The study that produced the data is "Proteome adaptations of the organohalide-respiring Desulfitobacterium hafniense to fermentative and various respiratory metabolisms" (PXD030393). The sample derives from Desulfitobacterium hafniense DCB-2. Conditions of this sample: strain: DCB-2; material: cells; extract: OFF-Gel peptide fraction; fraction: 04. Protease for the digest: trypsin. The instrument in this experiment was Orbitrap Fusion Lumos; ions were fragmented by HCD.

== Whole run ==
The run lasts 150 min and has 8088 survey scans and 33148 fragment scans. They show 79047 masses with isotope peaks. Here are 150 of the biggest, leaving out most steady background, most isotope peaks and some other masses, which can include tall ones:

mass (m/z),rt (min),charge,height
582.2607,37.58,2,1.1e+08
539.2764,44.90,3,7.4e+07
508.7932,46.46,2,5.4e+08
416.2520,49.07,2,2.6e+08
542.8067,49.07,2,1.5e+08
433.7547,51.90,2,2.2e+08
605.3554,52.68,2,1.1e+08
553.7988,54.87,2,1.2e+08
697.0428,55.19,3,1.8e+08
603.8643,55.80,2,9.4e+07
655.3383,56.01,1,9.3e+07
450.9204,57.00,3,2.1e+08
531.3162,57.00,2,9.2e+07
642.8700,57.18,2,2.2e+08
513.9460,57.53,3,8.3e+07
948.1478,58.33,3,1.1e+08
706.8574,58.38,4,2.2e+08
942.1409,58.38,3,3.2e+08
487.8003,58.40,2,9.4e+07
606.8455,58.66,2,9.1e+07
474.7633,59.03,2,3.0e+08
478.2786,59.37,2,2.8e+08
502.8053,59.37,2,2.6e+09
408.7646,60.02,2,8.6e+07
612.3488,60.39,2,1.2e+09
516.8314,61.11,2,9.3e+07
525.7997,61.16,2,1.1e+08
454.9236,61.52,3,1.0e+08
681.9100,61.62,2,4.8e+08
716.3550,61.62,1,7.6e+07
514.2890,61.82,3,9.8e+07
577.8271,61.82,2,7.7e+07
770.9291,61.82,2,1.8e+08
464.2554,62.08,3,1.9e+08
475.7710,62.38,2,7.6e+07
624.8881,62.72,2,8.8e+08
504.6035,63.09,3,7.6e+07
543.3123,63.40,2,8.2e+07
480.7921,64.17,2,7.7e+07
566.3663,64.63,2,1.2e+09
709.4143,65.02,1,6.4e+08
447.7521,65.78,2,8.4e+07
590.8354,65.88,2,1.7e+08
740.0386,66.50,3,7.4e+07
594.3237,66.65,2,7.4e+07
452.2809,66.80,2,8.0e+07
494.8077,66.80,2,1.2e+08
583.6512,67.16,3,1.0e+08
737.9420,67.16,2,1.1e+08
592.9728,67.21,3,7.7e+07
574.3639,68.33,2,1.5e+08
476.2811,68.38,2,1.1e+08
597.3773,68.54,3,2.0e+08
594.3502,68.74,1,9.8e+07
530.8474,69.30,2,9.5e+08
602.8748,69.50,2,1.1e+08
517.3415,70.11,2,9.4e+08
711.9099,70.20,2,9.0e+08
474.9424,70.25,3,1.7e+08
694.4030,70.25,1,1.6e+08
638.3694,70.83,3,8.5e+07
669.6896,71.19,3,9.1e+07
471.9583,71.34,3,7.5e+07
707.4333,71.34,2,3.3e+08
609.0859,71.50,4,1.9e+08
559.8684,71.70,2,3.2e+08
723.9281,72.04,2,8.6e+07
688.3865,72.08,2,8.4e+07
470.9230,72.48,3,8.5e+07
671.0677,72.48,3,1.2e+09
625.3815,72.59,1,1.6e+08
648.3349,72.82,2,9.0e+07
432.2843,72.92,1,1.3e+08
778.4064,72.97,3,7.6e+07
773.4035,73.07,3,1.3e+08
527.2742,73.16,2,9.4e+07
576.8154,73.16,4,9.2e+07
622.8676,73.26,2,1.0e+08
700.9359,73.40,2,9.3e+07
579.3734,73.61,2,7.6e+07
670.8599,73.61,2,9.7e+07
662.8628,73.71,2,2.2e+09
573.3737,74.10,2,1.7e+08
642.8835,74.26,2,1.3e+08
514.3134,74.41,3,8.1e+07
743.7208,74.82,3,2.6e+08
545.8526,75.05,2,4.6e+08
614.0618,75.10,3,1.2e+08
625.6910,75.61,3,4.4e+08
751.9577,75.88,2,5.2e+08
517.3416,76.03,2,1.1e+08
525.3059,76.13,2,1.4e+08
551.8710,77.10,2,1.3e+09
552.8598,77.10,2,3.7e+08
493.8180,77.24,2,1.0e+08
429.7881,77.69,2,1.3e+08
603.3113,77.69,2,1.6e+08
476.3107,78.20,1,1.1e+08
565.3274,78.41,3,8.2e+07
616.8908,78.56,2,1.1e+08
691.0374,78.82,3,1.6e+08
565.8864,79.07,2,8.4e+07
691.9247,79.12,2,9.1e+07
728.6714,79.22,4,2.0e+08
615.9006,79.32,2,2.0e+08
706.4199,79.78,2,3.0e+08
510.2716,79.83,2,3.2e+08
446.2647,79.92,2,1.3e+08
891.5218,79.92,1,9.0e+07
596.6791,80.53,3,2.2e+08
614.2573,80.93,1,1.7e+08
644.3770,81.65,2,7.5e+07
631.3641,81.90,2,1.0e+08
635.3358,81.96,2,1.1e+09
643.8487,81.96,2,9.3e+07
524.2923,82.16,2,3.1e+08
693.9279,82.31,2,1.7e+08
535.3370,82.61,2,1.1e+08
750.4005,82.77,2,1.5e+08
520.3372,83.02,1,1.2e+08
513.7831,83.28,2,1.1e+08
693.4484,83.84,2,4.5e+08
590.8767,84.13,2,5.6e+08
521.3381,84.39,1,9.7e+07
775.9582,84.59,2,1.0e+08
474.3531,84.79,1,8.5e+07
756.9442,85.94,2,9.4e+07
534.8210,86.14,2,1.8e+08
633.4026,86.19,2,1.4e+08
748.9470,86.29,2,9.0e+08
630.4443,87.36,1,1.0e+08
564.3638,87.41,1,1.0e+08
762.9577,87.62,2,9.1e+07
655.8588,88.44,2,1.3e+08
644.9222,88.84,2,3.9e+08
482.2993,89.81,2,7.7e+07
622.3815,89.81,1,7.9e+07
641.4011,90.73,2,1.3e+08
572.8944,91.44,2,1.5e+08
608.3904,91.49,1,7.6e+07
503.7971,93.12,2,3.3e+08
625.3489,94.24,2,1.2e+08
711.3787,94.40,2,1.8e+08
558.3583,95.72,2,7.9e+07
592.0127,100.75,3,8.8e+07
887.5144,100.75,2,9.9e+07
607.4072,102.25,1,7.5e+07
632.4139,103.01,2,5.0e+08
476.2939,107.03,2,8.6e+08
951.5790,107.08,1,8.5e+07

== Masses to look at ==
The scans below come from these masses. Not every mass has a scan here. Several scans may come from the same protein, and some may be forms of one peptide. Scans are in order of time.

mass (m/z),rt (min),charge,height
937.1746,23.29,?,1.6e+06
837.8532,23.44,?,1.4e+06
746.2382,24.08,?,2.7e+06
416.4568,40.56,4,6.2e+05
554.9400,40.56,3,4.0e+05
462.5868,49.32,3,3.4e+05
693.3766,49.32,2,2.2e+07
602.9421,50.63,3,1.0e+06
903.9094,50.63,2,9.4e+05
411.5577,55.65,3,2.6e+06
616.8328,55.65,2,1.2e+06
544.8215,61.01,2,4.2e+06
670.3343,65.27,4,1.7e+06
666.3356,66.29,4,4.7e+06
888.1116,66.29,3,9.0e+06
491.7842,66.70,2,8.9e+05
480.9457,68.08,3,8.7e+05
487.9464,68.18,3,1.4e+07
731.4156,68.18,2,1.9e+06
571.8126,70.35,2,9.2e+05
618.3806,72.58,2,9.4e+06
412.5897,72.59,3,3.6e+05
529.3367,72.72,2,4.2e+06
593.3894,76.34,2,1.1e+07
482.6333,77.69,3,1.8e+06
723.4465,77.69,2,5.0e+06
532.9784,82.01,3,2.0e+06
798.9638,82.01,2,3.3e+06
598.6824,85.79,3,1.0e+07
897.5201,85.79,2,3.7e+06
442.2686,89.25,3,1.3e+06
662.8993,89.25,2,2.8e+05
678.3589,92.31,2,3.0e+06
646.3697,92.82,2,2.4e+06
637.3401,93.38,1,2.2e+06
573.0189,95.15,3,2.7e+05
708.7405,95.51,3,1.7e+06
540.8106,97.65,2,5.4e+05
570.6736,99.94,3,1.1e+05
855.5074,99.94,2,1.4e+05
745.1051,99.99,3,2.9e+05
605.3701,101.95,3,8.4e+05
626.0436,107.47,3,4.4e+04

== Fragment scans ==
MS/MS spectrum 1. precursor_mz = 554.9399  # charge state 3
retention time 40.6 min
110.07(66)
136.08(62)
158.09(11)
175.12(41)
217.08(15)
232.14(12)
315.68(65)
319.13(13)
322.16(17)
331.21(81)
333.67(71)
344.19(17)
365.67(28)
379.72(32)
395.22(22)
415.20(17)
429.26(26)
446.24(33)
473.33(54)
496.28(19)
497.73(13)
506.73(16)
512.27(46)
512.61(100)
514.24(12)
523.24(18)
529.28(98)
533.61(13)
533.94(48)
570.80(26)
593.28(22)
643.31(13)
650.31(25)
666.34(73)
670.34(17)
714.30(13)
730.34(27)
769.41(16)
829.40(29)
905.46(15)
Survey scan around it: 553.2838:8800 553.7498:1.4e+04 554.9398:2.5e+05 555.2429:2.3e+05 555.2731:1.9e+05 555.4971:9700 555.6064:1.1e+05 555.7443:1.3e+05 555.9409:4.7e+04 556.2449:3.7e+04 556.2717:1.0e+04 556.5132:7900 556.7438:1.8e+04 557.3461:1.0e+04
Sequences that fit: {"[TMT6plex]-REDGVVGM[Oxidation]DM[Oxidation]HR": "90%"}
From: 4Fe-4S ferredoxin iron-sulfur binding domain protein (Dhaf_0259, B8G0Q8)
Annotation:
ion	m/z
y_1	175.12
b_3 2+	315.68
b_4 2+	344.19
y_1-NH3	158.09
y_3-CH4SO	395.22
y_6-CH4SO	714.30
b_4-NH3	670.34
b_5-NH3	769.41
Imm-H	110.07

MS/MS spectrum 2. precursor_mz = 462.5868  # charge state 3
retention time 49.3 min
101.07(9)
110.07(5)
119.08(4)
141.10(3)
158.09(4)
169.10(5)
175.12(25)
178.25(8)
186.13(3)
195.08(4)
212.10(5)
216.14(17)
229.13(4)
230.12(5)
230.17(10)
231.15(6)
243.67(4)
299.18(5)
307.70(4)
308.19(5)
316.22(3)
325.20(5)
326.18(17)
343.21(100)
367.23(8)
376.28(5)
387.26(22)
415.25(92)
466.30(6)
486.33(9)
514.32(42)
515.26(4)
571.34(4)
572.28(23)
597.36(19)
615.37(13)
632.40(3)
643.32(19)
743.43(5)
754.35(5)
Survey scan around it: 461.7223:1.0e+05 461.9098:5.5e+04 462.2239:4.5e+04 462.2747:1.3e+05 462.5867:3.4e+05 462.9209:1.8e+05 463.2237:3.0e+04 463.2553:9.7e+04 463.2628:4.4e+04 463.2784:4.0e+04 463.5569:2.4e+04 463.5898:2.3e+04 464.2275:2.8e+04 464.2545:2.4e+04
Sequences that fit: {"[TMT6plex]-NAVTQAGGDPAR": "99%"}
From: Urocanate reductase (Dhaf_3960, B8FSI5)
Annotation:
ion	m/z
y_1	175.12
y_3	343.21
y_5	515.26
y_6	572.28
y_7	643.32
b_2	415.25
b_3	514.32
b_4	615.37
b_5	743.43
y_1-NH3	158.09
y_2-NH3	229.13
y_3-H2O	325.20
y_3-NH3	326.18
y_8-NH3	754.35
b_4-H2O	597.36
a_1	316.22
a_2	387.26
a_3	486.33
internal-PA-CO	141.10
internal-PA	169.10
internal-TQ-H2O	212.10
internal-TQ	230.12
Imm-Q	101.07
intact tag	230.17

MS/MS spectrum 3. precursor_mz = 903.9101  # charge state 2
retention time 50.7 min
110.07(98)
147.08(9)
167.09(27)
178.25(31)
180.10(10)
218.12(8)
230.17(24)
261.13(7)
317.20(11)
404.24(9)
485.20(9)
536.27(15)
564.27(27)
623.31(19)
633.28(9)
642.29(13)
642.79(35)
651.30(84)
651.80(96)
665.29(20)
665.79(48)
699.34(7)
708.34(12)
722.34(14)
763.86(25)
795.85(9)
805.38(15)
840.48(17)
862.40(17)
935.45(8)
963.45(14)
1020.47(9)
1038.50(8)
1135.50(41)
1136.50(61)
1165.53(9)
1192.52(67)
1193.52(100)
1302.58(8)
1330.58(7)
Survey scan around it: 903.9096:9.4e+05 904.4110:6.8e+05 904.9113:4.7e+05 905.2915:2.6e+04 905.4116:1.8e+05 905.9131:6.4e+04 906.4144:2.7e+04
Sequences that fit: {"[TMT6plex]-SSC[Carbamidomethyl]SPGGTGDGHLM[Oxidation]AQ": "99%"}
From: Urocanate reductase (Dhaf_3960, B8FSI5)
Annotation:
ion	m/z
y_1	147.08
y_2	218.12
b_1	317.20
b_2	404.24
b_3	564.27
b_4	651.30
b_6	805.38
b_7	862.40
b_8	963.45
b_9	1020.47
b_10	1135.50
b_11	1192.52
b_12 2+	665.29
a_3	536.27
a_4	623.31
a_8	935.45
internal-LM[Oxidation]	261.13
internal-PGGTGD	485.20
Imm-H	110.07
intact tag	230.17

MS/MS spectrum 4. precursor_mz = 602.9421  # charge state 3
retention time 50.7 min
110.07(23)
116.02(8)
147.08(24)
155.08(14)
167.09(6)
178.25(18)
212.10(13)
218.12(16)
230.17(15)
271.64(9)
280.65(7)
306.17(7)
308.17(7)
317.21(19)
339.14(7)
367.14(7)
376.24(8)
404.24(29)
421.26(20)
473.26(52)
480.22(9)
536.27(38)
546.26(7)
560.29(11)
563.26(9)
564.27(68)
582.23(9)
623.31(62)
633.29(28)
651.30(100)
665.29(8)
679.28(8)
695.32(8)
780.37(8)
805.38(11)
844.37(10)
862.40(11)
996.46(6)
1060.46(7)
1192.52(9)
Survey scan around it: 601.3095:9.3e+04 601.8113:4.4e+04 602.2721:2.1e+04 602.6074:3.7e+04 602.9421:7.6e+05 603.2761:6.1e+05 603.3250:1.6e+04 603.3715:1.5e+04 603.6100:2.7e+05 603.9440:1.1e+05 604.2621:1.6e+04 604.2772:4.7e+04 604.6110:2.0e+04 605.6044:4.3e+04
The same neutral mass as scan 3, at another charge and at about the same time. Shared peaks include scan 3's b_3, b_4, b_6, b_7, b_11, b_12 2+, y_1 and y_2.
Sequences that fit: {"[TMT6plex]-SSC[Carbamidomethyl]SPGGTGDGHLM[Oxidation]AQ": "98%"}
From: Urocanate reductase (Dhaf_3960, B8FSI5)
Annotation:
ion	m/z
y_1	147.08
y_2	218.12
y_8	844.37
b_1	317.21
b_2	404.24
b_3	564.27
b_4	651.30
b_6	805.38
b_7	862.40
b_11	1192.52
b_12 2+	665.29
y_8-CH4SO	780.37
b_3-H2O	546.26
b_4-H2O	633.29
a_2	376.24
a_3	536.27
a_4	623.31
internal-PG	155.08
internal-PGG	212.10
internal-GHL	308.17
internal-GDGH	367.14
Imm-H	110.07
intact tag	230.17

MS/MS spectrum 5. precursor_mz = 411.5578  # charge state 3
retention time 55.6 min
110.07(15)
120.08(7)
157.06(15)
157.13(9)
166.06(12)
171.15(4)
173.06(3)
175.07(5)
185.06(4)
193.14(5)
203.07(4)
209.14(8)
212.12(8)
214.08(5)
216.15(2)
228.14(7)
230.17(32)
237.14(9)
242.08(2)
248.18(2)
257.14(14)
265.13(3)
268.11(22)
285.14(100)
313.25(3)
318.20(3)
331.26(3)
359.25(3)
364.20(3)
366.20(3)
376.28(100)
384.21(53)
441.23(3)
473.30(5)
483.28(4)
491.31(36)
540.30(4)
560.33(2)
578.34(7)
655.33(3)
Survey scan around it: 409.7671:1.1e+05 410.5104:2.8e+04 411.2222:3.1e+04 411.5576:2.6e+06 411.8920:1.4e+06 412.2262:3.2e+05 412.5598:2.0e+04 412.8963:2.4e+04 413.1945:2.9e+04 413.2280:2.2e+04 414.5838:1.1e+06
Sequences that fit: {"FHVVGDSDK[TMT6plex]": "99%"}
From: Uncharacterized protein (Dhaf_0245, B8G0P4)
Annotation:
ion	m/z
y_1	376.28
y_2	491.31
y_3	578.34
b_2	285.14
b_3	384.21
b_4	483.28
b_5	540.30
b_6	655.33
y_1-NH3	359.25
y_2-H2O	473.30
y_3-H2O	560.33
b_3-H2O	366.20
a_2	257.14
internal-GD	173.06
internal-DS-CO	175.07
internal-DS-H2O	185.06
internal-DS	203.07
internal-HV-CO	209.14
internal-HV	237.14
Imm-H	110.07
Imm-F	120.08
intact tag	230.17

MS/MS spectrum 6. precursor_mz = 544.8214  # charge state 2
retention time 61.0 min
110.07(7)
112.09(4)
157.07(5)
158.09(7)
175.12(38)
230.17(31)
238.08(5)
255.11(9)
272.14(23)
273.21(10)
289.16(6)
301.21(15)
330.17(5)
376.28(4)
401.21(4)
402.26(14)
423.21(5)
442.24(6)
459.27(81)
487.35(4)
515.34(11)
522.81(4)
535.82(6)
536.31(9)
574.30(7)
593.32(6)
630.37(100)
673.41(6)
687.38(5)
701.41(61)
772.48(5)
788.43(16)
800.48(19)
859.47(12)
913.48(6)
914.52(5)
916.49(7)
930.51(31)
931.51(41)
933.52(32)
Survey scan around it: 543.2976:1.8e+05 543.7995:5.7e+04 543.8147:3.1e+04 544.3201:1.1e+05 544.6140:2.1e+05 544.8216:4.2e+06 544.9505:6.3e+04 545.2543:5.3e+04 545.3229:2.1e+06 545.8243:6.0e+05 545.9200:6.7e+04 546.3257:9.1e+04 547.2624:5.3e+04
Sequences that fit: {"[TMT6plex]-ATLDAVNR": "99%"}
From: Uncharacterized protein (Dhaf_0460, B8G204)
Annotation:
ion	m/z
y_1	175.12
y_2	289.16
y_4	459.27
y_5	574.30
y_6	687.38
y_7	788.43
b_1	301.21
b_2	402.26
b_3	515.34
b_4	630.37
b_5	701.41
b_6	800.48
b_7	914.52
y_1-NH3	158.09
y_2-NH3	272.14
y_4-NH3	442.24
a_1	273.21
a_3	487.35
a_5	673.41
a_6	772.48
parent-H2O 2+	535.82
parent-NH3 2+	536.31
internal-TLD	330.17
internal-TLDA	401.21
Imm-R-NH3	112.09
intact tag	230.17

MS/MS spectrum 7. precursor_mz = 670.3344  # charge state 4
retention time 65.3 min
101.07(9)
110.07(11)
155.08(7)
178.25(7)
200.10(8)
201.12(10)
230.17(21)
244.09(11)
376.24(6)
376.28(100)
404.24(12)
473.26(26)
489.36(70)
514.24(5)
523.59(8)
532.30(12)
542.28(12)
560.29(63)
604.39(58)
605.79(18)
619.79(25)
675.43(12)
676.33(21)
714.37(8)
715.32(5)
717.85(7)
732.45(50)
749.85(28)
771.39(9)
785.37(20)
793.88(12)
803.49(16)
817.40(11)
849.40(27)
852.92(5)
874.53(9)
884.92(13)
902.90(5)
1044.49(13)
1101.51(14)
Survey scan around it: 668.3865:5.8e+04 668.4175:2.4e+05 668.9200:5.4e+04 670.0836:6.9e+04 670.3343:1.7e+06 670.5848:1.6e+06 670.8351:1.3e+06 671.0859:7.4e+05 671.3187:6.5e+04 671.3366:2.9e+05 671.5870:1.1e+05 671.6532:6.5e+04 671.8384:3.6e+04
Sequences that fit: {"[TMT6plex]-SSC[Carbamidomethyl]SP[Oxidation]GGTGDGHLM[Oxidation]AQAAGADLK[TMT6plex]": "25%"}
From: Urocanate reductase (Dhaf_3960, B8FSI5), if the peptide is right
Annotation:
ion	m/z
y_1	376.28
y_2	489.36
y_3	604.39
y_4	675.43
y_5	732.45
y_6	803.49
y_7	874.53
b_2	404.24
b_16 2+	902.90
a_2	376.24
internal-AQ	200.10
internal-GAD	244.09
Imm-Q	101.07
Imm-H	110.07
intact tag	230.17

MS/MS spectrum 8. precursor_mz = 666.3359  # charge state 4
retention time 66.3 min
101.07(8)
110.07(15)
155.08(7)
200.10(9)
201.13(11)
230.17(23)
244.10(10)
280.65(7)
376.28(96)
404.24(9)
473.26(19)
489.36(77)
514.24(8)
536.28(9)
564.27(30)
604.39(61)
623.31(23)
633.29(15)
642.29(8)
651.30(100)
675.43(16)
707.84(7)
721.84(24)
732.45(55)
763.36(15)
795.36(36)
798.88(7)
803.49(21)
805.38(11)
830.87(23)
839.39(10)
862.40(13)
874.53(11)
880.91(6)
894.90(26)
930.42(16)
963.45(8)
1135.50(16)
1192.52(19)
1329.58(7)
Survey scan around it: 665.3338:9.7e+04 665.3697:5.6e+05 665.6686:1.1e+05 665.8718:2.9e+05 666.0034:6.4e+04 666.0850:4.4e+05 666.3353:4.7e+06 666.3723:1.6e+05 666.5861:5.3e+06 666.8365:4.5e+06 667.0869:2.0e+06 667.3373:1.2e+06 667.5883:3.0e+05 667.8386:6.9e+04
Against scan 3, the neutral mass is about 855.51 Da heavier. Shared peaks include that scan's b_2, b_3, b_4, b_6, b_7, b_8, b_10 and b_11.
Sequences that fit: {"[TMT6plex]-SSC[Carbamidomethyl]SPGGTGDGHLM[Oxidation]AQAAGADLK[TMT6plex]": "99%"}
From: Urocanate reductase (Dhaf_3960, B8FSI5)
Annotation:
ion	m/z
y_1	376.28
y_2	489.36
y_3	604.39
y_4	675.43
y_5	732.45
y_6	803.49
y_7	874.53
b_2	404.24
b_3	564.27
b_4	651.30
b_6	805.38
b_7	862.40
b_8	963.45
b_10	1135.50
b_11	1192.52
b_12	1329.58
b_13 2+	721.84
b_14 2+	795.36
b_15 2+	830.87
b_16 2+	894.90
b_17 2+	930.42
b_4-H2O	633.29
a_3	536.28
a_4	623.31
internal-PG	155.08
internal-AQ	200.10
internal-GAD	244.10
Imm-Q	101.07
Imm-H	110.07
intact tag	230.17

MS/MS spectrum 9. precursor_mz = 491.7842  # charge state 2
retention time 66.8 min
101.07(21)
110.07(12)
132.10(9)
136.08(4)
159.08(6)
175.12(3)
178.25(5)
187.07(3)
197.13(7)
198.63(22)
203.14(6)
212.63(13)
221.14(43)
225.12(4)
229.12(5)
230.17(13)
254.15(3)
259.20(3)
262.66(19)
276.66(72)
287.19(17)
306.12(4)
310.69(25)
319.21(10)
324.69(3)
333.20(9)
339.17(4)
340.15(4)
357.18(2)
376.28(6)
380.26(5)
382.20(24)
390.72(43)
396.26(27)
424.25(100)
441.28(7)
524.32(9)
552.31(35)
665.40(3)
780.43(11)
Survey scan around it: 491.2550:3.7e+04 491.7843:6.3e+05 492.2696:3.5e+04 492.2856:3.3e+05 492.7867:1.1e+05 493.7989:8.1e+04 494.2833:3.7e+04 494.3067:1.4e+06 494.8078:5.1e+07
Sequences that fit: {"[TMT6plex]-GHQLDAL": "99%"}
From: Dihydroxy-acid dehydratase (ilvD, B8FU95)
Annotation:
ion	m/z
y_1	132.10
y_2	203.14
b_1	287.19
b_2	424.25
b_3	552.31
b_4	665.40
b_4 2+	333.20
b_5	780.43
b_5 2+	390.72
b_4-NH3 2+	324.69
b_5-NH3 2+	382.20
a_1	259.20
a_2	396.26
a_3	524.32
internal-DA-CO	159.08
internal-DA	187.07
internal-LD	229.12
internal-QLD	357.18
Imm-Q	101.07
Imm-H	110.07
intact tag	230.17

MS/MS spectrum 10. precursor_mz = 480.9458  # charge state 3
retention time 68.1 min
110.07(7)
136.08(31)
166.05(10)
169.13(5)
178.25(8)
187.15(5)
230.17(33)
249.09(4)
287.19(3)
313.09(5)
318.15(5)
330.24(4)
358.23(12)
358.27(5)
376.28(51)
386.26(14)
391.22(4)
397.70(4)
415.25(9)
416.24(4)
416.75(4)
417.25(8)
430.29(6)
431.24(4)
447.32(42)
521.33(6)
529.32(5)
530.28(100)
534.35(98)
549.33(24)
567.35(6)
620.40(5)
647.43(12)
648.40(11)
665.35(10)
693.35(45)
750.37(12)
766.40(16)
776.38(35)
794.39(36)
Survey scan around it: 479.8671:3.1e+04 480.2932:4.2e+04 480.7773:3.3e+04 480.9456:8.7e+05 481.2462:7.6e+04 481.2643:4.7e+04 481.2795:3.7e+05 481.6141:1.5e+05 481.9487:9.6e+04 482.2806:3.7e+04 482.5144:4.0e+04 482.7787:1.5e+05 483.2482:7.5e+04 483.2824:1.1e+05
Sequences that fit: {"[TMT6plex]-QGDYTISAK[TMT6plex]": "99%"}
From: Urocanate reductase (Dhaf_3960, B8FSI5)
Annotation:
ion	m/z
y_1	376.28
y_2	447.32
y_3	534.35
y_4	647.43
b_1	358.23
b_2	415.25
b_3	530.28
b_4	693.35
b_5	794.39
y_1-H2O	358.27
y_2-NH3	430.29
b_5-H2O	776.38
a_1	330.24
a_4	665.35
a_5	766.40
Imm-Y	136.08
intact tag	230.17

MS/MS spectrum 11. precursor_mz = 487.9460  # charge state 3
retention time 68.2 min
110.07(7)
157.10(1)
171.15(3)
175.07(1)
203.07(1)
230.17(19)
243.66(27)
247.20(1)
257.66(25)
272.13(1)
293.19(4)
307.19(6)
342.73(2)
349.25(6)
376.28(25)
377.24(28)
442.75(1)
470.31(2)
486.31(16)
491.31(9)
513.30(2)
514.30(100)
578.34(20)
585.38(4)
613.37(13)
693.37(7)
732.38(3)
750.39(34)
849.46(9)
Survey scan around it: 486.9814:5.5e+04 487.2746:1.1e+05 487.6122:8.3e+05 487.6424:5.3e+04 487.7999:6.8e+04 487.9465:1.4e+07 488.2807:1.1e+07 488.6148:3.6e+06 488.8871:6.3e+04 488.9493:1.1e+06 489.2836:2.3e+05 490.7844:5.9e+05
Compared with scan 5, the neutral mass is about 229.16 Da heavier. Shared peaks include that scan's y_1, y_2 and y_3. Shifted by that mass: scan 5's b_2 to 514.30, b_3 to 613.37.
Sequences that fit: {"[TMT6plex]-FHVVGDSDK[TMT6plex]": "99%"}
From: Uncharacterized protein (Dhaf_0245, B8G0P4)
Annotation:
ion	m/z
y_1	376.28
y_2	491.31
y_3	578.34
y_4	693.37
y_5	750.39
y_6	849.46
b_1	377.24
b_2	514.30
b_2 2+	257.66
b_3	613.37
b_3 2+	307.19
b_6 2+	442.75
y_5-H2O	732.38
a_1	349.25
a_2	486.31
a_3	585.38
internal-VG	157.10
internal-DS-CO	175.07
internal-DS	203.07
internal-VGD	272.13
Imm-H	110.07
intact tag	230.17

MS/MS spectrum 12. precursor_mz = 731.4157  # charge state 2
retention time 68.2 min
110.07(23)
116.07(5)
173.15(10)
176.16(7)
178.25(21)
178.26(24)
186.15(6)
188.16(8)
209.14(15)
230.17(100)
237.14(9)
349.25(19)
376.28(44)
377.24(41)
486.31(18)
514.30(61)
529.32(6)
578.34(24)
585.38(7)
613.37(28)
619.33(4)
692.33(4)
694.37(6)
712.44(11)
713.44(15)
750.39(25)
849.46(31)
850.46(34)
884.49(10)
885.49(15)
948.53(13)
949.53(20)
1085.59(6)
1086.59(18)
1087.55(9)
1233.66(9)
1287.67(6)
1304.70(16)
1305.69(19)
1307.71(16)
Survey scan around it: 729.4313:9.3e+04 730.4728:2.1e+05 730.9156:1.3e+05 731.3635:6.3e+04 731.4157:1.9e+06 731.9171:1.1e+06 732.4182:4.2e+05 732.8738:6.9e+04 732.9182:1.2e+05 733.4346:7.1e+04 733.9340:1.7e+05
Same neutral mass as scan 11, at another charge and at about the same time. Recurring here: that scan's b_1, b_2, b_3, y_1, y_3, y_5 and y_6.
Sequences that fit: {"[TMT6plex]-FHVVGDSDK[TMT6plex]": "99%"}
From: Uncharacterized protein (Dhaf_0245, B8G0P4)
Annotation:
ion	m/z
y_1	376.28
y_3	578.34
y_5	750.39
y_6	849.46
y_7	948.53
y_8	1085.59
b_1	377.24
b_2	514.30
b_3	613.37
b_4	712.44
b_6	884.49
a_1	349.25
a_2	486.31
a_3	585.38
internal-HV-CO	209.14
internal-HV	237.14
Imm-H	110.07
intact tag	230.17
y_6 13C	850.46

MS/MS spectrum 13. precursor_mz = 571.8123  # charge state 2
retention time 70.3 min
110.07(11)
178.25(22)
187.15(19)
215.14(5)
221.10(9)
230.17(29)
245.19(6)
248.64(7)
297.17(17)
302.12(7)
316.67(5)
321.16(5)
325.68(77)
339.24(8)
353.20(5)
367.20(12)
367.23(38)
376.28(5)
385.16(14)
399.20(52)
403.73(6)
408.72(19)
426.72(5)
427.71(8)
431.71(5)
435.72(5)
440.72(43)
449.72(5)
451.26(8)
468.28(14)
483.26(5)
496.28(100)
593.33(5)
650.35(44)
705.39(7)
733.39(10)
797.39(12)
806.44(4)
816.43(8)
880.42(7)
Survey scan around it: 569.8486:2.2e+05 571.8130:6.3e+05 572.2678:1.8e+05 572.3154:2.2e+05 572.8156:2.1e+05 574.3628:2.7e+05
Sequences that fit: {"[TMT6plex]-HEPGM[Oxidation]TLL": "99%"}
From: Putative competence-damage inducible protein (cinA, B8G081)
Annotation:
ion	m/z
y_2	245.19
b_1	367.23
b_2	496.28
b_3	593.33
b_4	650.35
b_4 2+	325.68
b_5	797.39
b_5 2+	399.20
b_6 2+	449.72
b_4-H2O 2+	316.67
b_5-CH4SO	733.39
b_6-H2O	880.42
b_6-H2O 2+	440.72
a_1	339.24
a_2	468.28
internal-TL-CO	187.15
internal-TL	215.14
internal-PGM[Oxidation]	302.12
Imm-H	110.07
intact tag	230.17

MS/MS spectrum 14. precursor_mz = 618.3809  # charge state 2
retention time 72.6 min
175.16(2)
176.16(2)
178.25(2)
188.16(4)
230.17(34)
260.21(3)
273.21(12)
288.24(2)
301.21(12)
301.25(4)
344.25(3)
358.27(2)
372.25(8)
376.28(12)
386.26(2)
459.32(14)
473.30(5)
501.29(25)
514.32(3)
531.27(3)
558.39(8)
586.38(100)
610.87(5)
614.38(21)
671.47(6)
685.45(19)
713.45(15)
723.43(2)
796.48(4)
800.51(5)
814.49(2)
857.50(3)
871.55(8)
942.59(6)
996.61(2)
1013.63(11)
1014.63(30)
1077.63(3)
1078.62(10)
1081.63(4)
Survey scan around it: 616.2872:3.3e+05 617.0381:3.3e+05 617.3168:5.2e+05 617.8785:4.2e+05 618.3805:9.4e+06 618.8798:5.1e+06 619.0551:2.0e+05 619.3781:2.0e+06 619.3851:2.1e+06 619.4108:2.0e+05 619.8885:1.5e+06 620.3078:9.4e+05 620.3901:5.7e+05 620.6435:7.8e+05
Sequences that fit: {"[TMT6plex]-AAELVM[Oxidation]K[TMT6plex]": "99%"}
From: Urocanate reductase (Dhaf_3960, B8FSI5)
Annotation:
ion	m/z
y_1	376.28
b_1	301.21
b_2	372.25
b_3	501.29
b_4	614.38
b_5	713.45
y_1-H2O	358.27
y_2-CH4SO	459.32
y_3-CH4SO	558.39
y_4-CH4SO	671.47
y_5-CH4SO	800.51
y_6-CH4SO	871.55
b_6-CH4SO	796.48
a_1	273.21
a_2	344.25
a_3	473.30
a_4	586.38
a_5	685.45
intact tag	230.17

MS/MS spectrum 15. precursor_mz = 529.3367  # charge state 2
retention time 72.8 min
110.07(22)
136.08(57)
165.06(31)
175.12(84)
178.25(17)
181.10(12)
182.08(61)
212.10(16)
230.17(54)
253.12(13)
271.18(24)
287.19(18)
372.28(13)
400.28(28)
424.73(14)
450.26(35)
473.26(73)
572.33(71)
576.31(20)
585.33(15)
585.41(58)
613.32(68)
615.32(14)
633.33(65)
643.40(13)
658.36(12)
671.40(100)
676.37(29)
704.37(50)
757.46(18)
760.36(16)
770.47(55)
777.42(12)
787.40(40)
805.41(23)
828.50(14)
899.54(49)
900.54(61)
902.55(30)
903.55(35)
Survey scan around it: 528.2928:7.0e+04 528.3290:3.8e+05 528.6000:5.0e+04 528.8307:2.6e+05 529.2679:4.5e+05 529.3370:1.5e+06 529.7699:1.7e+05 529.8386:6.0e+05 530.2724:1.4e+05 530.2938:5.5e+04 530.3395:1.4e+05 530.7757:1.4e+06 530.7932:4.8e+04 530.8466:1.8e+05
Sequences that fit: {"[TMT6plex]-AGDVVVIR": "99%"}
From: Dihydroxy-acid dehydratase (ilvD, B8FU95)
Annotation:
ion	m/z
y_1	175.12
y_5	585.41
y_7	757.46
b_3	473.26
b_4	572.33
b_5	671.40
b_6	770.47
y_2-NH3	271.18
a_5	643.40
intact tag	230.17

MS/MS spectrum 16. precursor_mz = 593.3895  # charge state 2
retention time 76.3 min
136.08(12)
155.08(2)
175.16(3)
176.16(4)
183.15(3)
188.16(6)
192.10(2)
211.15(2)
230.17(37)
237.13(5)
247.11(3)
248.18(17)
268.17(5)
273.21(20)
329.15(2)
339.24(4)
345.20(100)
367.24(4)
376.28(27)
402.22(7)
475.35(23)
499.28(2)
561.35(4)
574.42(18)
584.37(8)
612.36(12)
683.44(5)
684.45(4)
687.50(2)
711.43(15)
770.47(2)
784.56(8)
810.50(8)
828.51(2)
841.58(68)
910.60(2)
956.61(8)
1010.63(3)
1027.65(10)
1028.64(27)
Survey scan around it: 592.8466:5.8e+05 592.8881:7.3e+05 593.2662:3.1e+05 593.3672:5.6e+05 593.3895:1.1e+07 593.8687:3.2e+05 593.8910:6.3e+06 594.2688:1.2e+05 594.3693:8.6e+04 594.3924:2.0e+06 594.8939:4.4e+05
Sequences that fit: {"[TMT6plex]-N[Deamidated]GPIVVK[TMT6plex]": "99%"}
From: Urocanate reductase (Dhaf_3960, B8FSI5)
Annotation:
ion	m/z
y_1	376.28
y_2	475.35
y_3	574.42
y_4	687.50
y_5	784.56
y_6	841.58
b_1	345.20
b_2	402.22
b_3	499.28
b_4	612.36
b_5	711.43
b_6	810.50
a_4	584.37
a_5	683.44
internal-GP	155.08
internal-PI-CO	183.15
internal-PI	211.15
internal-GPI	268.17
internal-GPIV	367.24
intact tag	230.17

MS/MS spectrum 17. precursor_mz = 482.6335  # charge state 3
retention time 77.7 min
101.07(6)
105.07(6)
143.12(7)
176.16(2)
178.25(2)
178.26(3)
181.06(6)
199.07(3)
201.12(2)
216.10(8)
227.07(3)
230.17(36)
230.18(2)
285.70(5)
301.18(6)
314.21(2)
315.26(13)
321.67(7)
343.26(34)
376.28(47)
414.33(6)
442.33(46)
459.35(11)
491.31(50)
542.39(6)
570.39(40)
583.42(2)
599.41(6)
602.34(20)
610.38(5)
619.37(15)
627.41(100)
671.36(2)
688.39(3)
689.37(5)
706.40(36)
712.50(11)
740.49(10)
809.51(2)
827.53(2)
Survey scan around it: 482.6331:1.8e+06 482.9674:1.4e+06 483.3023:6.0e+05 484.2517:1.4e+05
Sequences that fit: {"[TMT6plex]-LVQGISQDK[TMT6plex]": "99%"}
From: Nucleotide-binding protein Dhaf_3127 (Dhaf_3127, B8G089)
Annotation:
ion	m/z
y_1	376.28
y_2	491.31
y_3	619.37
y_4	706.40
b_1	343.26
b_2	442.33
b_3	570.39
b_4	627.41
b_5	740.49
b_6	827.53
y_3-NH3	602.34
y_3-H2O 2+	301.18
y_4-H2O	688.39
y_4-NH3	689.37
b_4-NH3	610.38
b_6-H2O	809.51
a_1	315.26
a_2	414.33
a_3	542.39
a_4	599.41
a_5	712.50
internal-IS	201.12
internal-SQ	216.10
Imm-Q	101.07
intact tag	230.17

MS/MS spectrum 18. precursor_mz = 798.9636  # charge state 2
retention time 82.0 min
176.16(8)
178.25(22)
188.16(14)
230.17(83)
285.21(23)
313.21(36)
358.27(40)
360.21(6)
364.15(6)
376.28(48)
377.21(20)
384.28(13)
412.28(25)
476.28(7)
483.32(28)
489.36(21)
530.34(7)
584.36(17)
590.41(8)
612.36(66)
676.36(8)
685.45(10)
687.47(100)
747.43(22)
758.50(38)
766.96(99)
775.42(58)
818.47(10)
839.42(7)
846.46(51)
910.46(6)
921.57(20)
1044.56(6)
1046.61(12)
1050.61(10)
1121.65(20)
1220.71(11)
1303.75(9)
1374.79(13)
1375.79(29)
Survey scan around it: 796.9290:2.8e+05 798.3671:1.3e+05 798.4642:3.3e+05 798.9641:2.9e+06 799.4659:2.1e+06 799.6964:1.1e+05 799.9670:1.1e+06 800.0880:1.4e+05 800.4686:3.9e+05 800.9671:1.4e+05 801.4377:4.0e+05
Sequences that fit: {"[TMT6plex]-M[Oxidation]VAEYAPTLK[TMT6plex]": "99%"}
From: Urocanate reductase (Dhaf_3960, B8FSI5)
Annotation:
ion	m/z
y_1	376.28
y_2	489.36
y_3	590.41
y_4	687.47
y_5	758.50
y_6	921.57
y_7	1050.61
y_8	1121.65
y_9	1220.71
b_1	377.21
b_2	476.28
b_4	676.36
b_5	839.42
b_6	910.46
y_1-H2O	358.27
b_2-CH4SO	412.28
b_3-CH4SO	483.32
b_4-CH4SO	612.36
b_5-CH4SO	775.42
b_6-CH4SO	846.46
b_8-CH4SO	1044.56
parent-CH4SO 2+	766.96
internal-AEY	364.15
intact tag	230.17

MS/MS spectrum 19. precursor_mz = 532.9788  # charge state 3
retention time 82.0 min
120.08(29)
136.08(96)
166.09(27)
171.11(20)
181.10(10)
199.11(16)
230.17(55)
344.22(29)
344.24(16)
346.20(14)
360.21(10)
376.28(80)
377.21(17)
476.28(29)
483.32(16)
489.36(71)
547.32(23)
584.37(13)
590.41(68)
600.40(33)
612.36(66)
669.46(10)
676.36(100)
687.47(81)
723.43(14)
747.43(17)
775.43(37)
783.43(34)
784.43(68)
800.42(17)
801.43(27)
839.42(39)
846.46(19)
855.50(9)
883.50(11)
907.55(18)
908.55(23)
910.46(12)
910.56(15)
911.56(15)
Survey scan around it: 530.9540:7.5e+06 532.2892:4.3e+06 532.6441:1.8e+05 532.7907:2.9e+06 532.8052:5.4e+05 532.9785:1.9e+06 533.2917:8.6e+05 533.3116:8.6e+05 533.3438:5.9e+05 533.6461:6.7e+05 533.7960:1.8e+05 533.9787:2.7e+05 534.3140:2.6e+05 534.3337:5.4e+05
The same neutral mass as scan 18, at another charge and at about the same time. The peaks in common include scan 18's b_2, b_4, b_5, b_6, y_1, y_2, y_3 and y_4.
Sequences that fit: {"[TMT6plex]-M[Oxidation]VAEYAPTLK[TMT6plex]": "99%"}
From: Urocanate reductase (Dhaf_3960, B8FSI5)
Annotation:
ion	m/z
y_1	376.28
y_2	489.36
y_3	590.41
y_4	687.47
y_4 2+	344.24
b_1	377.21
b_2	476.28
b_3	547.32
b_4	676.36
b_5	839.42
b_6	910.46
y_4-H2O	669.46
b_3-CH4SO	483.32
b_4-CH4SO	612.36
b_5-CH4SO	775.43
b_6-CH4SO	846.46
internal-VA	171.11
internal-PT-H2O	181.10
internal-PT	199.11
Imm-Y	136.08
intact tag	230.17

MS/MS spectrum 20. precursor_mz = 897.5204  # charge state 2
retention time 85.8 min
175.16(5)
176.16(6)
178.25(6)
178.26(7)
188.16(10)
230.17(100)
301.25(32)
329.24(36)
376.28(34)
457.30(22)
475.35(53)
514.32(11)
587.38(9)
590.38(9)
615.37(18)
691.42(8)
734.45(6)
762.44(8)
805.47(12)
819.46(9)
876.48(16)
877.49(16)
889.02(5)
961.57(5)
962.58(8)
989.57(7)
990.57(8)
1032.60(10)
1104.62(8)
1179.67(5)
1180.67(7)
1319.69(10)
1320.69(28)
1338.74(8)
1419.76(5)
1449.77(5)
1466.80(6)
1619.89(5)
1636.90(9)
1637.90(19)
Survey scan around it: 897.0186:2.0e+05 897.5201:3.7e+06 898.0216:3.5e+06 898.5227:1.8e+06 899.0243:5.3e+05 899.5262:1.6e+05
Sequences that fit: {"[TMT6plex]-VQGTFGGINTDVK[TMT6plex]": "99%"}
From: Urocanate reductase (Dhaf_3960, B8FSI5)
Annotation:
ion	m/z
y_1	376.28
y_2	475.35
y_3	590.38
y_4	691.42
y_5	805.47
y_8	1032.60
y_9	1179.67
b_1	329.24
b_2	457.30
b_3	514.32
b_4	615.37
b_5	762.44
b_6	819.46
b_7	876.48
b_8	989.57
b_11	1319.69
a_1	301.25
a_4	587.38
a_5	734.45
a_8	961.57
intact tag	230.17
b_7 13C	877.49
y_9 13C	1180.67

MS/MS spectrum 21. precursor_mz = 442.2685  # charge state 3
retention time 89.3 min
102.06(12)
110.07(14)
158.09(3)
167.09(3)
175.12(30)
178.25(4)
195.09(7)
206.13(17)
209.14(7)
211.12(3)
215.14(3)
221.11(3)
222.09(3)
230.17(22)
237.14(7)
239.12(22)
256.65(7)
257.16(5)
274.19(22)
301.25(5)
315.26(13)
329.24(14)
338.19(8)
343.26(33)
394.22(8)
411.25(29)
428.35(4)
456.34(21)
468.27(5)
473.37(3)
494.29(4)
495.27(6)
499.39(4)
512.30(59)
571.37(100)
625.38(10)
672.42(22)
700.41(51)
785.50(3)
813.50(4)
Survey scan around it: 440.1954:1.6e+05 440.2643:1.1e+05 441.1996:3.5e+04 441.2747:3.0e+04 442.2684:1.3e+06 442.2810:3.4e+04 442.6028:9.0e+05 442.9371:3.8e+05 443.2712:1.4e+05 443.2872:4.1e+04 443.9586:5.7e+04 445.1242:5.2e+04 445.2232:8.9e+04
Sequences that fit: {"[TMT6plex]-LLDEITHVR": "99%"}
From: Glycosyl transferase family 2 (Dhaf_4188, B8FTV3)
Annotation:
ion	m/z
y_1	175.12
y_2	274.19
y_3	411.25
y_3 2+	206.13
y_4	512.30
y_4 2+	256.65
y_5	625.38
b_1	343.26
b_2	456.34
b_3	571.37
b_4	700.41
b_5	813.50
y_1-NH3	158.09
y_2-NH3	257.16
y_3-NH3	394.22
y_4-H2O	494.29
y_4-NH3	495.27
a_1	315.26
a_2	428.35
a_4	672.42
a_5	785.50
internal-HV-CO	209.14
internal-TH-CO	211.12
internal-IT	215.14
internal-TH-H2O	221.11
internal-HV	237.14
internal-TH	239.12
internal-THV	338.19
Imm-E	102.06
Imm-H	110.07
intact tag	230.17

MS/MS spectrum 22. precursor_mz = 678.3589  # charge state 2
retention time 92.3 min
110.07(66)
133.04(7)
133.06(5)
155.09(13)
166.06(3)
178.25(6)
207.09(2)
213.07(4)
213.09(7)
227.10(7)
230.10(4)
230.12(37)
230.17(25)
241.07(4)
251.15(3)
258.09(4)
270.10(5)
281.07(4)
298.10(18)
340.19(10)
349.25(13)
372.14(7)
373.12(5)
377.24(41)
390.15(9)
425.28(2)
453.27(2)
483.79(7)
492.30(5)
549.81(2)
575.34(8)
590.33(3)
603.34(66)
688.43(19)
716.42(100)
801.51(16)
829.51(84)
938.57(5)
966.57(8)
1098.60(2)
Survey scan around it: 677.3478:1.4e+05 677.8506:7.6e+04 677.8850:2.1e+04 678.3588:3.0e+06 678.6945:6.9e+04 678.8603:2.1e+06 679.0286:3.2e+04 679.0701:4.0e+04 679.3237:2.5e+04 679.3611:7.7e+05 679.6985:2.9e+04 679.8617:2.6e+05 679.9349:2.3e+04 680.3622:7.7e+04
Sequences that fit: {"[TMT6plex]-FPELIHC[Carbamidomethyl]PN": "99%"}
From: Uncharacterized protein (Dhaf_3009, B8FYV9)
Annotation:
ion	m/z
y_1	133.06
y_2	230.12
y_3	390.15
b_1	377.24
b_3	603.34
b_4	716.42
b_5	829.51
b_6	966.57
b_6 2+	483.79
y_2-NH3	213.09
y_3-H2O	372.14
y_3-NH3	373.12
a_1	349.25
a_3	575.34
a_4	688.43
a_5	801.51
a_6	938.57
internal-PE	227.10
internal-C[Carbamidomethyl]P-CO	230.10
internal-IH	251.15
internal-C[Carbamidomethyl]P	258.09
internal-HC[Carbamidomethyl]-CO	270.10
internal-HC[Carbamidomethyl]	298.10
internal-PEL	340.19
internal-PELI	453.27
internal-PELIH	590.33
Imm-H	110.07
Imm-C(cam)	133.04
intact tag	230.17

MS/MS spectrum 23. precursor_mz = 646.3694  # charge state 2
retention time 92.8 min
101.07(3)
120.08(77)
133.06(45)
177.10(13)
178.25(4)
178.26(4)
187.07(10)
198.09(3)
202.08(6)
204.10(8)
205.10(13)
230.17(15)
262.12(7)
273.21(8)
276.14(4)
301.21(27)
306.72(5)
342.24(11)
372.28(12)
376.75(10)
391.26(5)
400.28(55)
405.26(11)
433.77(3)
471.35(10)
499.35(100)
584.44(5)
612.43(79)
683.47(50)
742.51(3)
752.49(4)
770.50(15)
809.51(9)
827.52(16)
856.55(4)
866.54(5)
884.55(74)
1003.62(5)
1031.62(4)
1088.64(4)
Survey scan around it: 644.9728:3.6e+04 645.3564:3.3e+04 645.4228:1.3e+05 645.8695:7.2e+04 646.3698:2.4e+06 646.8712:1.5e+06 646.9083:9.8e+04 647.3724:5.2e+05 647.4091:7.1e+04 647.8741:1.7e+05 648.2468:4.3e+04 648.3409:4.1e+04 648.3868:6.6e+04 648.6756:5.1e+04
Sequences that fit: {"[TMT6plex]-AVVIASGGFGAN": "99%"}
From: Urocanate reductase (Dhaf_3960, B8FSI5)
Annotation:
ion	m/z
y_1	133.06
y_2	204.10
b_1	301.21
b_2	400.28
b_3	499.35
b_4	612.43
b_5	683.47
b_6	770.50
b_7	827.52
b_8	884.55
b_9	1031.62
b_10	1088.64
y_2-NH3	187.07
b_6-H2O	752.49
b_7-H2O	809.51
b_8-H2O	866.54
a_1	273.21
a_2	372.28
a_3	471.35
a_4	584.44
a_6	742.51
a_8	856.55
a_9	1003.62
internal-GF-CO	177.10
internal-SGG	202.08
internal-GF	205.10
internal-GGF	262.12
internal-FGA	276.14
Imm-F	120.08
intact tag	230.17

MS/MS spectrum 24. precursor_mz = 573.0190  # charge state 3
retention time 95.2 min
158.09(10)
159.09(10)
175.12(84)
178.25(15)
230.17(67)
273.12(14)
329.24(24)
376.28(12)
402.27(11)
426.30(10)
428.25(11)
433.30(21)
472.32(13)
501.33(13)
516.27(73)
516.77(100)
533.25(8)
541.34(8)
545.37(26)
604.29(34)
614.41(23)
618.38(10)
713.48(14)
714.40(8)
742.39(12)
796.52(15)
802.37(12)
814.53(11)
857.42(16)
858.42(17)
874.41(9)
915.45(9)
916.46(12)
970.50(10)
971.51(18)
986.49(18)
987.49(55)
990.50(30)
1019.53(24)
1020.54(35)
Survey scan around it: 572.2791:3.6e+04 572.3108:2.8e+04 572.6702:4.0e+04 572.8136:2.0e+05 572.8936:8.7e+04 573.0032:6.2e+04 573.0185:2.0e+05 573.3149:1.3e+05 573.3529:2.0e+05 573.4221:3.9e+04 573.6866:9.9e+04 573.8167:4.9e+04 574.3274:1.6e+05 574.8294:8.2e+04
Sequences that fit: {"[TMT6plex]-ALSLVTVADGQGK[TMT6plex]": "90%"}
From: Uncharacterized protein (Dhaf_2896, B8FYJ6)
Annotation:
ion	m/z
y_1	376.28
y_2	433.30
y_4	618.38
b_3	501.33
b_4	614.41
b_5	713.48
b_6	814.53
b_6-H2O	796.52
intact tag	230.17

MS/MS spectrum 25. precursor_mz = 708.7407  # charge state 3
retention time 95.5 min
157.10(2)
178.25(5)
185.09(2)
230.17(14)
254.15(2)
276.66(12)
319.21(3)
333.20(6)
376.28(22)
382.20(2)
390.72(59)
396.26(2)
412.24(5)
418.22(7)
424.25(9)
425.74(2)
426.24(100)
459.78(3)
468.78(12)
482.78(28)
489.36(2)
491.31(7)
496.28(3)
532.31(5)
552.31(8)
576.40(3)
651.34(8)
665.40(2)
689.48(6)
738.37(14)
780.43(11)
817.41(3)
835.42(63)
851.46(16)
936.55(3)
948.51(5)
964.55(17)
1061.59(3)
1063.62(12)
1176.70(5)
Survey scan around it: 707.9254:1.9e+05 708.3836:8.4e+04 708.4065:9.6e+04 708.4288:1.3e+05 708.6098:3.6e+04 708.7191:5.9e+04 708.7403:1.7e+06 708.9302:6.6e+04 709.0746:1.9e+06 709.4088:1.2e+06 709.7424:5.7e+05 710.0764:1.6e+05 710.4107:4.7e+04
Compared with scan 9, this peptide measures about 1141.65 Da heavier. Shared peaks include that scan's b_2, b_3, b_4, b_4 2+, b_5 and b_5 2+.
Sequences that fit: {"[TMT6plex]-GHQLDALVLIPSC[Carbamidomethyl]DK[TMT6plex]": "99%"}
From: Dihydroxy-acid dehydratase (ilvD, B8FU95)
Annotation:
ion	m/z
y_1	376.28
y_2	491.31
y_3	651.34
y_4	738.37
y_5	835.42
y_5 2+	418.22
y_6	948.51
y_7	1061.59
b_2	424.25
b_3	552.31
b_3 2+	276.66
b_4	665.40
b_4 2+	333.20
b_5	780.43
b_5 2+	390.72
b_6	851.46
b_6 2+	426.24
b_7	964.55
b_7 2+	482.78
b_8	1063.62
b_8 2+	532.31
b_9	1176.70
y_5-H2O	817.41
b_5-NH3 2+	382.20
a_2	396.26
a_7	936.55
internal-PS-CO	157.10
internal-PS	185.09
intact tag	230.17

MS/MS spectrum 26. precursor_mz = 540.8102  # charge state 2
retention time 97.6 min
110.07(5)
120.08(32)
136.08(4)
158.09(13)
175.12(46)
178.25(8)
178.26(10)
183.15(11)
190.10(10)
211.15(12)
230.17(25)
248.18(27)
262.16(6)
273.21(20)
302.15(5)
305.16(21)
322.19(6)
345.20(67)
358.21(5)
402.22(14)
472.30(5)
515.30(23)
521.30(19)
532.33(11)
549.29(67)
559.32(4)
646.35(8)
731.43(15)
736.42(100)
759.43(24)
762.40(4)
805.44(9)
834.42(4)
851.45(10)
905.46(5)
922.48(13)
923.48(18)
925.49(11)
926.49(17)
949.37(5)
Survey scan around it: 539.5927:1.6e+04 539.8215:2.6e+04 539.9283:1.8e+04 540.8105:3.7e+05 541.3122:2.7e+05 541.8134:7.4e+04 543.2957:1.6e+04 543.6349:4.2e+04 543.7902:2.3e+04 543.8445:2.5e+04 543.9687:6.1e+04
Sequences that fit: {"[TMT6plex]-N[Deamidated]GFPLFR": "99%"}
From: Phosphatidylglycerol--prolipoprotein diacylglyceryl transferase (lgt, B8FP79)
Annotation:
ion	m/z
y_1	175.12
y_2	322.19
y_4	532.33
y_6	736.42
b_1	345.20
b_2	402.22
b_3	549.29
b_4	646.35
b_5	759.43
y_1-NH3	158.09
y_2-NH3	305.16
y_4-NH3	515.30
a_3	521.30
a_5	731.43
internal-PL-CO	183.15
internal-PL	211.15
internal-GFP	302.15
internal-FPL	358.21
Imm-F	120.08
intact tag	230.17

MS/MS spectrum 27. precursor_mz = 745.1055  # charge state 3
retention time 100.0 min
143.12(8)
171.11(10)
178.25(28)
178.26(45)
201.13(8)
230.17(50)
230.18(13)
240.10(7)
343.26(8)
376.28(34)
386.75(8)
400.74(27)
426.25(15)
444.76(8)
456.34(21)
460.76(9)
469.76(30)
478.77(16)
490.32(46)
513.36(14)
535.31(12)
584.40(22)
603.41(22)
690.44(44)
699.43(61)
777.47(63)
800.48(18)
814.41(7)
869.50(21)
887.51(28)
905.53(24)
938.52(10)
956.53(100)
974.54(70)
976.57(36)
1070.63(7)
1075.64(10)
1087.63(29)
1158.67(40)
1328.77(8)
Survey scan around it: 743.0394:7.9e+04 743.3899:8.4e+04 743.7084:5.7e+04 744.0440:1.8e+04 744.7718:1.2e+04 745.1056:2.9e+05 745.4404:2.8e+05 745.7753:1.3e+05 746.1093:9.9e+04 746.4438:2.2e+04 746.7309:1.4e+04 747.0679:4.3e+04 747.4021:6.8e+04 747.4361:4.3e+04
Sequences that fit: {"[TMT6plex]-ILGADTSSLAVAQSSLNK[TMT6plex]": "99%"}
From: Aspartate carbamoyltransferase catalytic subunit (pyrB, B8FT13)
Annotation:
ion	m/z
y_1	376.28
y_2	490.32
y_3	603.41
y_4	690.44
y_5	777.47
y_6	905.53
y_7	976.57
y_8	1075.64
b_1	343.26
b_2	456.34
b_3	513.36
b_4	584.40
b_5	699.43
b_6	800.48
b_7	887.51
b_8	974.54
b_9	1087.63
b_10	1158.67
b_12	1328.77
y_6-NH3 2+	444.76
b_7-H2O	869.50
b_8-H2O	956.53
internal-LG-CO	143.12
internal-LG	171.11
internal-SL	201.13
intact tag	230.17

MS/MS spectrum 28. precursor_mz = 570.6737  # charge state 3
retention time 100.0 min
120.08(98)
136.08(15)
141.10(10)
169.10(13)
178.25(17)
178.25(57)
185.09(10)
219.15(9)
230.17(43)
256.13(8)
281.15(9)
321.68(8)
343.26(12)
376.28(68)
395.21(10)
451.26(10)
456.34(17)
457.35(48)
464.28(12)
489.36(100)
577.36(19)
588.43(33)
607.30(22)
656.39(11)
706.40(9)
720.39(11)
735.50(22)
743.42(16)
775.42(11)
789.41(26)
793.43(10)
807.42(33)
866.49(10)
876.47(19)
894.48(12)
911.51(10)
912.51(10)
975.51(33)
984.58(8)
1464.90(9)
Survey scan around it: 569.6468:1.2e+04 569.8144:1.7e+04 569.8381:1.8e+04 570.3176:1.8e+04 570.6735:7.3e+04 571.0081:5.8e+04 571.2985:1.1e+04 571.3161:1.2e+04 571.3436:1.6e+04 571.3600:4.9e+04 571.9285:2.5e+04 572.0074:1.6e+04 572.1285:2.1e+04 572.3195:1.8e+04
Sequences that fit: {"[TMT6plex]-M[Oxidation]ETISPAFVLK[TMT6plex]": "99%"}
From: ABC transporter related (Dhaf_0341, B8G1N5)
Annotation:
ion	m/z
y_1	376.28
y_2	489.36
y_3	588.43
y_4	735.50
b_3	607.30
b_4	720.39
b_5	807.42
b_7	975.51
b_4-CH4SO	656.39
b_5-CH4SO	743.42
b_5-H2O	789.41
b_7-CH4SO	911.51
internal-PA-CO	141.10
internal-PA	169.10
internal-SP	185.09
internal-SPA	256.13
Imm-F	120.08
intact tag	230.17
b_7-CH4SO 13C	912.51

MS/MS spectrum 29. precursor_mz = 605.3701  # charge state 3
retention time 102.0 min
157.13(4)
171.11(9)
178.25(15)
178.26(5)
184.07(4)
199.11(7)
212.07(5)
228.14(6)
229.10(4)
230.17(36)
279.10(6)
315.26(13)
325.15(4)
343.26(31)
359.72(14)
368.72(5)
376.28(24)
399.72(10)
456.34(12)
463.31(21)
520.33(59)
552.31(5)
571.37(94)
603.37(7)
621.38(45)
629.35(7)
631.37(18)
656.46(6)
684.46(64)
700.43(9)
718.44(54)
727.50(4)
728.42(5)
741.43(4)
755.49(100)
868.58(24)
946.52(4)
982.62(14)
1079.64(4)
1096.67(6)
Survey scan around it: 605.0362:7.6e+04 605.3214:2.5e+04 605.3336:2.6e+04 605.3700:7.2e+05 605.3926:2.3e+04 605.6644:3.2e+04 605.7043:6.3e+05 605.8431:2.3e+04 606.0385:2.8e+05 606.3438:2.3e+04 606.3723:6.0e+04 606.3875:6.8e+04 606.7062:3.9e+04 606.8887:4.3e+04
Sequences that fit: {"[TMT6plex]-IIDIALNNPTGSK[TMT6plex]": "99%"}
From: Radical SAM domain protein (Dhaf_4173, B8FTT9)
Annotation:
ion	m/z
y_1	376.28
y_2	463.31
y_3	520.33
y_4	621.38
y_5	718.44
y_5 2+	359.72
y_7	946.52
b_1	343.26
b_2	456.34
b_3	571.37
b_4	684.46
b_5	755.49
b_6	868.58
b_7	982.62
b_8	1096.67
y_4-H2O	603.37
y_5-H2O	700.43
b_8-NH3	1079.64
a_1	315.26
a_4	656.46
a_5	727.50
internal-PT-CO	171.11
internal-PT	199.11
internal-LN	228.14
internal-NN	229.10
intact tag	230.17

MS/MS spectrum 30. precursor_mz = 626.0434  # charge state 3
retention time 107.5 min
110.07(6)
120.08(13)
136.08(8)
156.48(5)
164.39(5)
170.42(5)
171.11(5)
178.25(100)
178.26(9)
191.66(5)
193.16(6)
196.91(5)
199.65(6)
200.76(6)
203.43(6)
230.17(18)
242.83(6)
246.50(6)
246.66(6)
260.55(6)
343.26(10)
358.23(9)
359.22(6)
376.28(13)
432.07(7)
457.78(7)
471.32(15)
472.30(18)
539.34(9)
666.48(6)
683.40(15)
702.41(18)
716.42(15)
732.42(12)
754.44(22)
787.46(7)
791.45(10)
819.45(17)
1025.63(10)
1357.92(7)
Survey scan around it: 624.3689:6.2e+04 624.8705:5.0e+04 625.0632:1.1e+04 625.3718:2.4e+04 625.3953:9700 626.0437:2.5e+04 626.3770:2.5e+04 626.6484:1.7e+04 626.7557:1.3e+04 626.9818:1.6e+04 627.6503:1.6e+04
Sequences that fit: {"[TMT6plex]-QLPDAPPLLYYK[TMT6plex]": "99%"}
From: DNA protecting protein DprA (Dhaf_3718, B8FRH4)
Annotation:
ion	m/z
y_1	376.28
y_2	539.34
y_3	702.41
y_6	1025.63
b_1	358.23
b_2	471.32
b_4	683.40
b_5	754.44
Imm-Y	136.08
intact tag	230.17

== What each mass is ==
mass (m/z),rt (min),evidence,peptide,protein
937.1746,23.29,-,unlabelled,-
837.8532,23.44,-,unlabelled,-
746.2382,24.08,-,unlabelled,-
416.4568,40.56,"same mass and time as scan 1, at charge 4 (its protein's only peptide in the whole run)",[TMT6plex]-REDGVVGM[Oxidation]DM[Oxidation]HR,4Fe-4S ferredoxin iron-sulfur binding domain protein (B8G0Q8) (rests on one peptide)
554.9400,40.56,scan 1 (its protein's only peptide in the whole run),[TMT6plex]-REDGVVGM[Oxidation]DM[Oxidation]HR,4Fe-4S ferredoxin iron-sulfur binding domain protein (B8G0Q8) (rests on one peptide)
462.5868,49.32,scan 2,[TMT6plex]-NAVTQAGGDPAR,Urocanate reductase (B8FSI5)
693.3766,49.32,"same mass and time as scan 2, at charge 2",[TMT6plex]-NAVTQAGGDPAR,Urocanate reductase (B8FSI5)
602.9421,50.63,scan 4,[TMT6plex]-SSC[Carbamidomethyl]SPGGTGDGHLM[Oxidation]AQ,Urocanate reductase (B8FSI5)
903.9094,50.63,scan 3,[TMT6plex]-SSC[Carbamidomethyl]SPGGTGDGHLM[Oxidation]AQ,Urocanate reductase (B8FSI5)
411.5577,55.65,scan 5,FHVVGDSDK[TMT6plex],Uncharacterized protein (B8G0P4)
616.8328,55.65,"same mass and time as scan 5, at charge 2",FHVVGDSDK[TMT6plex],Uncharacterized protein (B8G0P4)
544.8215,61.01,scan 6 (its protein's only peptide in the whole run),[TMT6plex]-ATLDAVNR,Uncharacterized protein (B8G204) (rests on one peptide)
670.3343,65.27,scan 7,[TMT6plex]-SSC[Carbamidomethyl]SP[Oxidation]GGTGDGHLM[Oxidation]AQAAGADLK[TMT6plex] (only a guess),"Urocanate reductase (B8FSI5), if the peptide is right"
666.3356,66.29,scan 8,[TMT6plex]-SSC[Carbamidomethyl]SPGGTGDGHLM[Oxidation]AQAAGADLK[TMT6plex],Urocanate reductase (B8FSI5)
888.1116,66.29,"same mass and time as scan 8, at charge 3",[TMT6plex]-SSC[Carbamidomethyl]SPGGTGDGHLM[Oxidation]AQAAGADLK[TMT6plex],Urocanate reductase (B8FSI5)
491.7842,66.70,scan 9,[TMT6plex]-GHQLDAL,ilvD
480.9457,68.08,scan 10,[TMT6plex]-QGDYTISAK[TMT6plex],Urocanate reductase (B8FSI5)
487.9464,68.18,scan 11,[TMT6plex]-FHVVGDSDK[TMT6plex],Uncharacterized protein (B8G0P4)
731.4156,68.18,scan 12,[TMT6plex]-FHVVGDSDK[TMT6plex],Uncharacterized protein (B8G0P4)
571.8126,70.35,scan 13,[TMT6plex]-HEPGM[Oxidation]TLL,cinA
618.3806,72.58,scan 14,[TMT6plex]-AAELVM[Oxidation]K[TMT6plex],Urocanate reductase (B8FSI5)
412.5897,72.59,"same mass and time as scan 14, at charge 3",[TMT6plex]-AAELVM[Oxidation]K[TMT6plex],Urocanate reductase (B8FSI5)
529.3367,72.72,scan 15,[TMT6plex]-AGDVVVIR,ilvD
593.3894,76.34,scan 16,[TMT6plex]-N[Deamidated]GPIVVK[TMT6plex],Urocanate reductase (B8FSI5)
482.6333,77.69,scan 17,[TMT6plex]-LVQGISQDK[TMT6plex],Dhaf_3127
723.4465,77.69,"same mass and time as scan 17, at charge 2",[TMT6plex]-LVQGISQDK[TMT6plex],Dhaf_3127
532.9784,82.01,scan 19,[TMT6plex]-M[Oxidation]VAEYAPTLK[TMT6plex],Urocanate reductase (B8FSI5)
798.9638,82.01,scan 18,[TMT6plex]-M[Oxidation]VAEYAPTLK[TMT6plex],Urocanate reductase (B8FSI5)
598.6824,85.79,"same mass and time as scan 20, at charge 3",[TMT6plex]-VQGTFGGINTDVK[TMT6plex],Urocanate reductase (B8FSI5)
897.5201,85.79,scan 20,[TMT6plex]-VQGTFGGINTDVK[TMT6plex],Urocanate reductase (B8FSI5)
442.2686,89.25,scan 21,[TMT6plex]-LLDEITHVR,Glycosyl transferase family 2 (B8FTV3)
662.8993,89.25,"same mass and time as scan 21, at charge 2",[TMT6plex]-LLDEITHVR,Glycosyl transferase family 2 (B8FTV3)
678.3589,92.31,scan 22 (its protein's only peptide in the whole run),[TMT6plex]-FPELIHC[Carbamidomethyl]PN,Uncharacterized protein (B8FYV9) (rests on one peptide)
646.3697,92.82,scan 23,[TMT6plex]-AVVIASGGFGAN,Urocanate reductase (B8FSI5)
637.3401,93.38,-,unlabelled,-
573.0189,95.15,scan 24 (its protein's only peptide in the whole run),[TMT6plex]-ALSLVTVADGQGK[TMT6plex],Uncharacterized protein (B8FYJ6) (rests on one peptide)
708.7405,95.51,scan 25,[TMT6plex]-GHQLDALVLIPSC[Carbamidomethyl]DK[TMT6plex],ilvD
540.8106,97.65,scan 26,[TMT6plex]-N[Deamidated]GFPLFR,lgt
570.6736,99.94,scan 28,[TMT6plex]-M[Oxidation]ETISPAFVLK[TMT6plex],ABC transporter related (B8G1N5)
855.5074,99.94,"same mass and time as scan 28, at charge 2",[TMT6plex]-M[Oxidation]ETISPAFVLK[TMT6plex],ABC transporter related (B8G1N5)
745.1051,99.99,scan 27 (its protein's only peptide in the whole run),[TMT6plex]-ILGADTSSLAVAQSSLNK[TMT6plex],pyrB (rests on one peptide)
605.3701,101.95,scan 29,[TMT6plex]-IIDIALNNPTGSK[TMT6plex],Radical SAM domain protein (B8FTT9)
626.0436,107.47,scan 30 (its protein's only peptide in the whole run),[TMT6plex]-QLPDAPPLLYYK[TMT6plex],DNA protecting protein DprA (B8FRH4) (rests on one peptide)

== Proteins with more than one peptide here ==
- Scans 2, 3, 4, 8, 10, 14, 16, 18, 19, 20 and 23: 9 peptides of Urocanate reductase (Dhaf_3960, B8FSI5). These scans cover residues 53-59, 120-131, 292-298, 311-331, 334-343, 347-369 and 515-527 of its 577 residues. Scan 7 may belong here too.
- Scans 9, 15 and 25: 3 peptides of Dihydroxy-acid dehydratase (ilvD, B8FU95). These scans cover residues 107-121 and 423-430 of its 563 residues.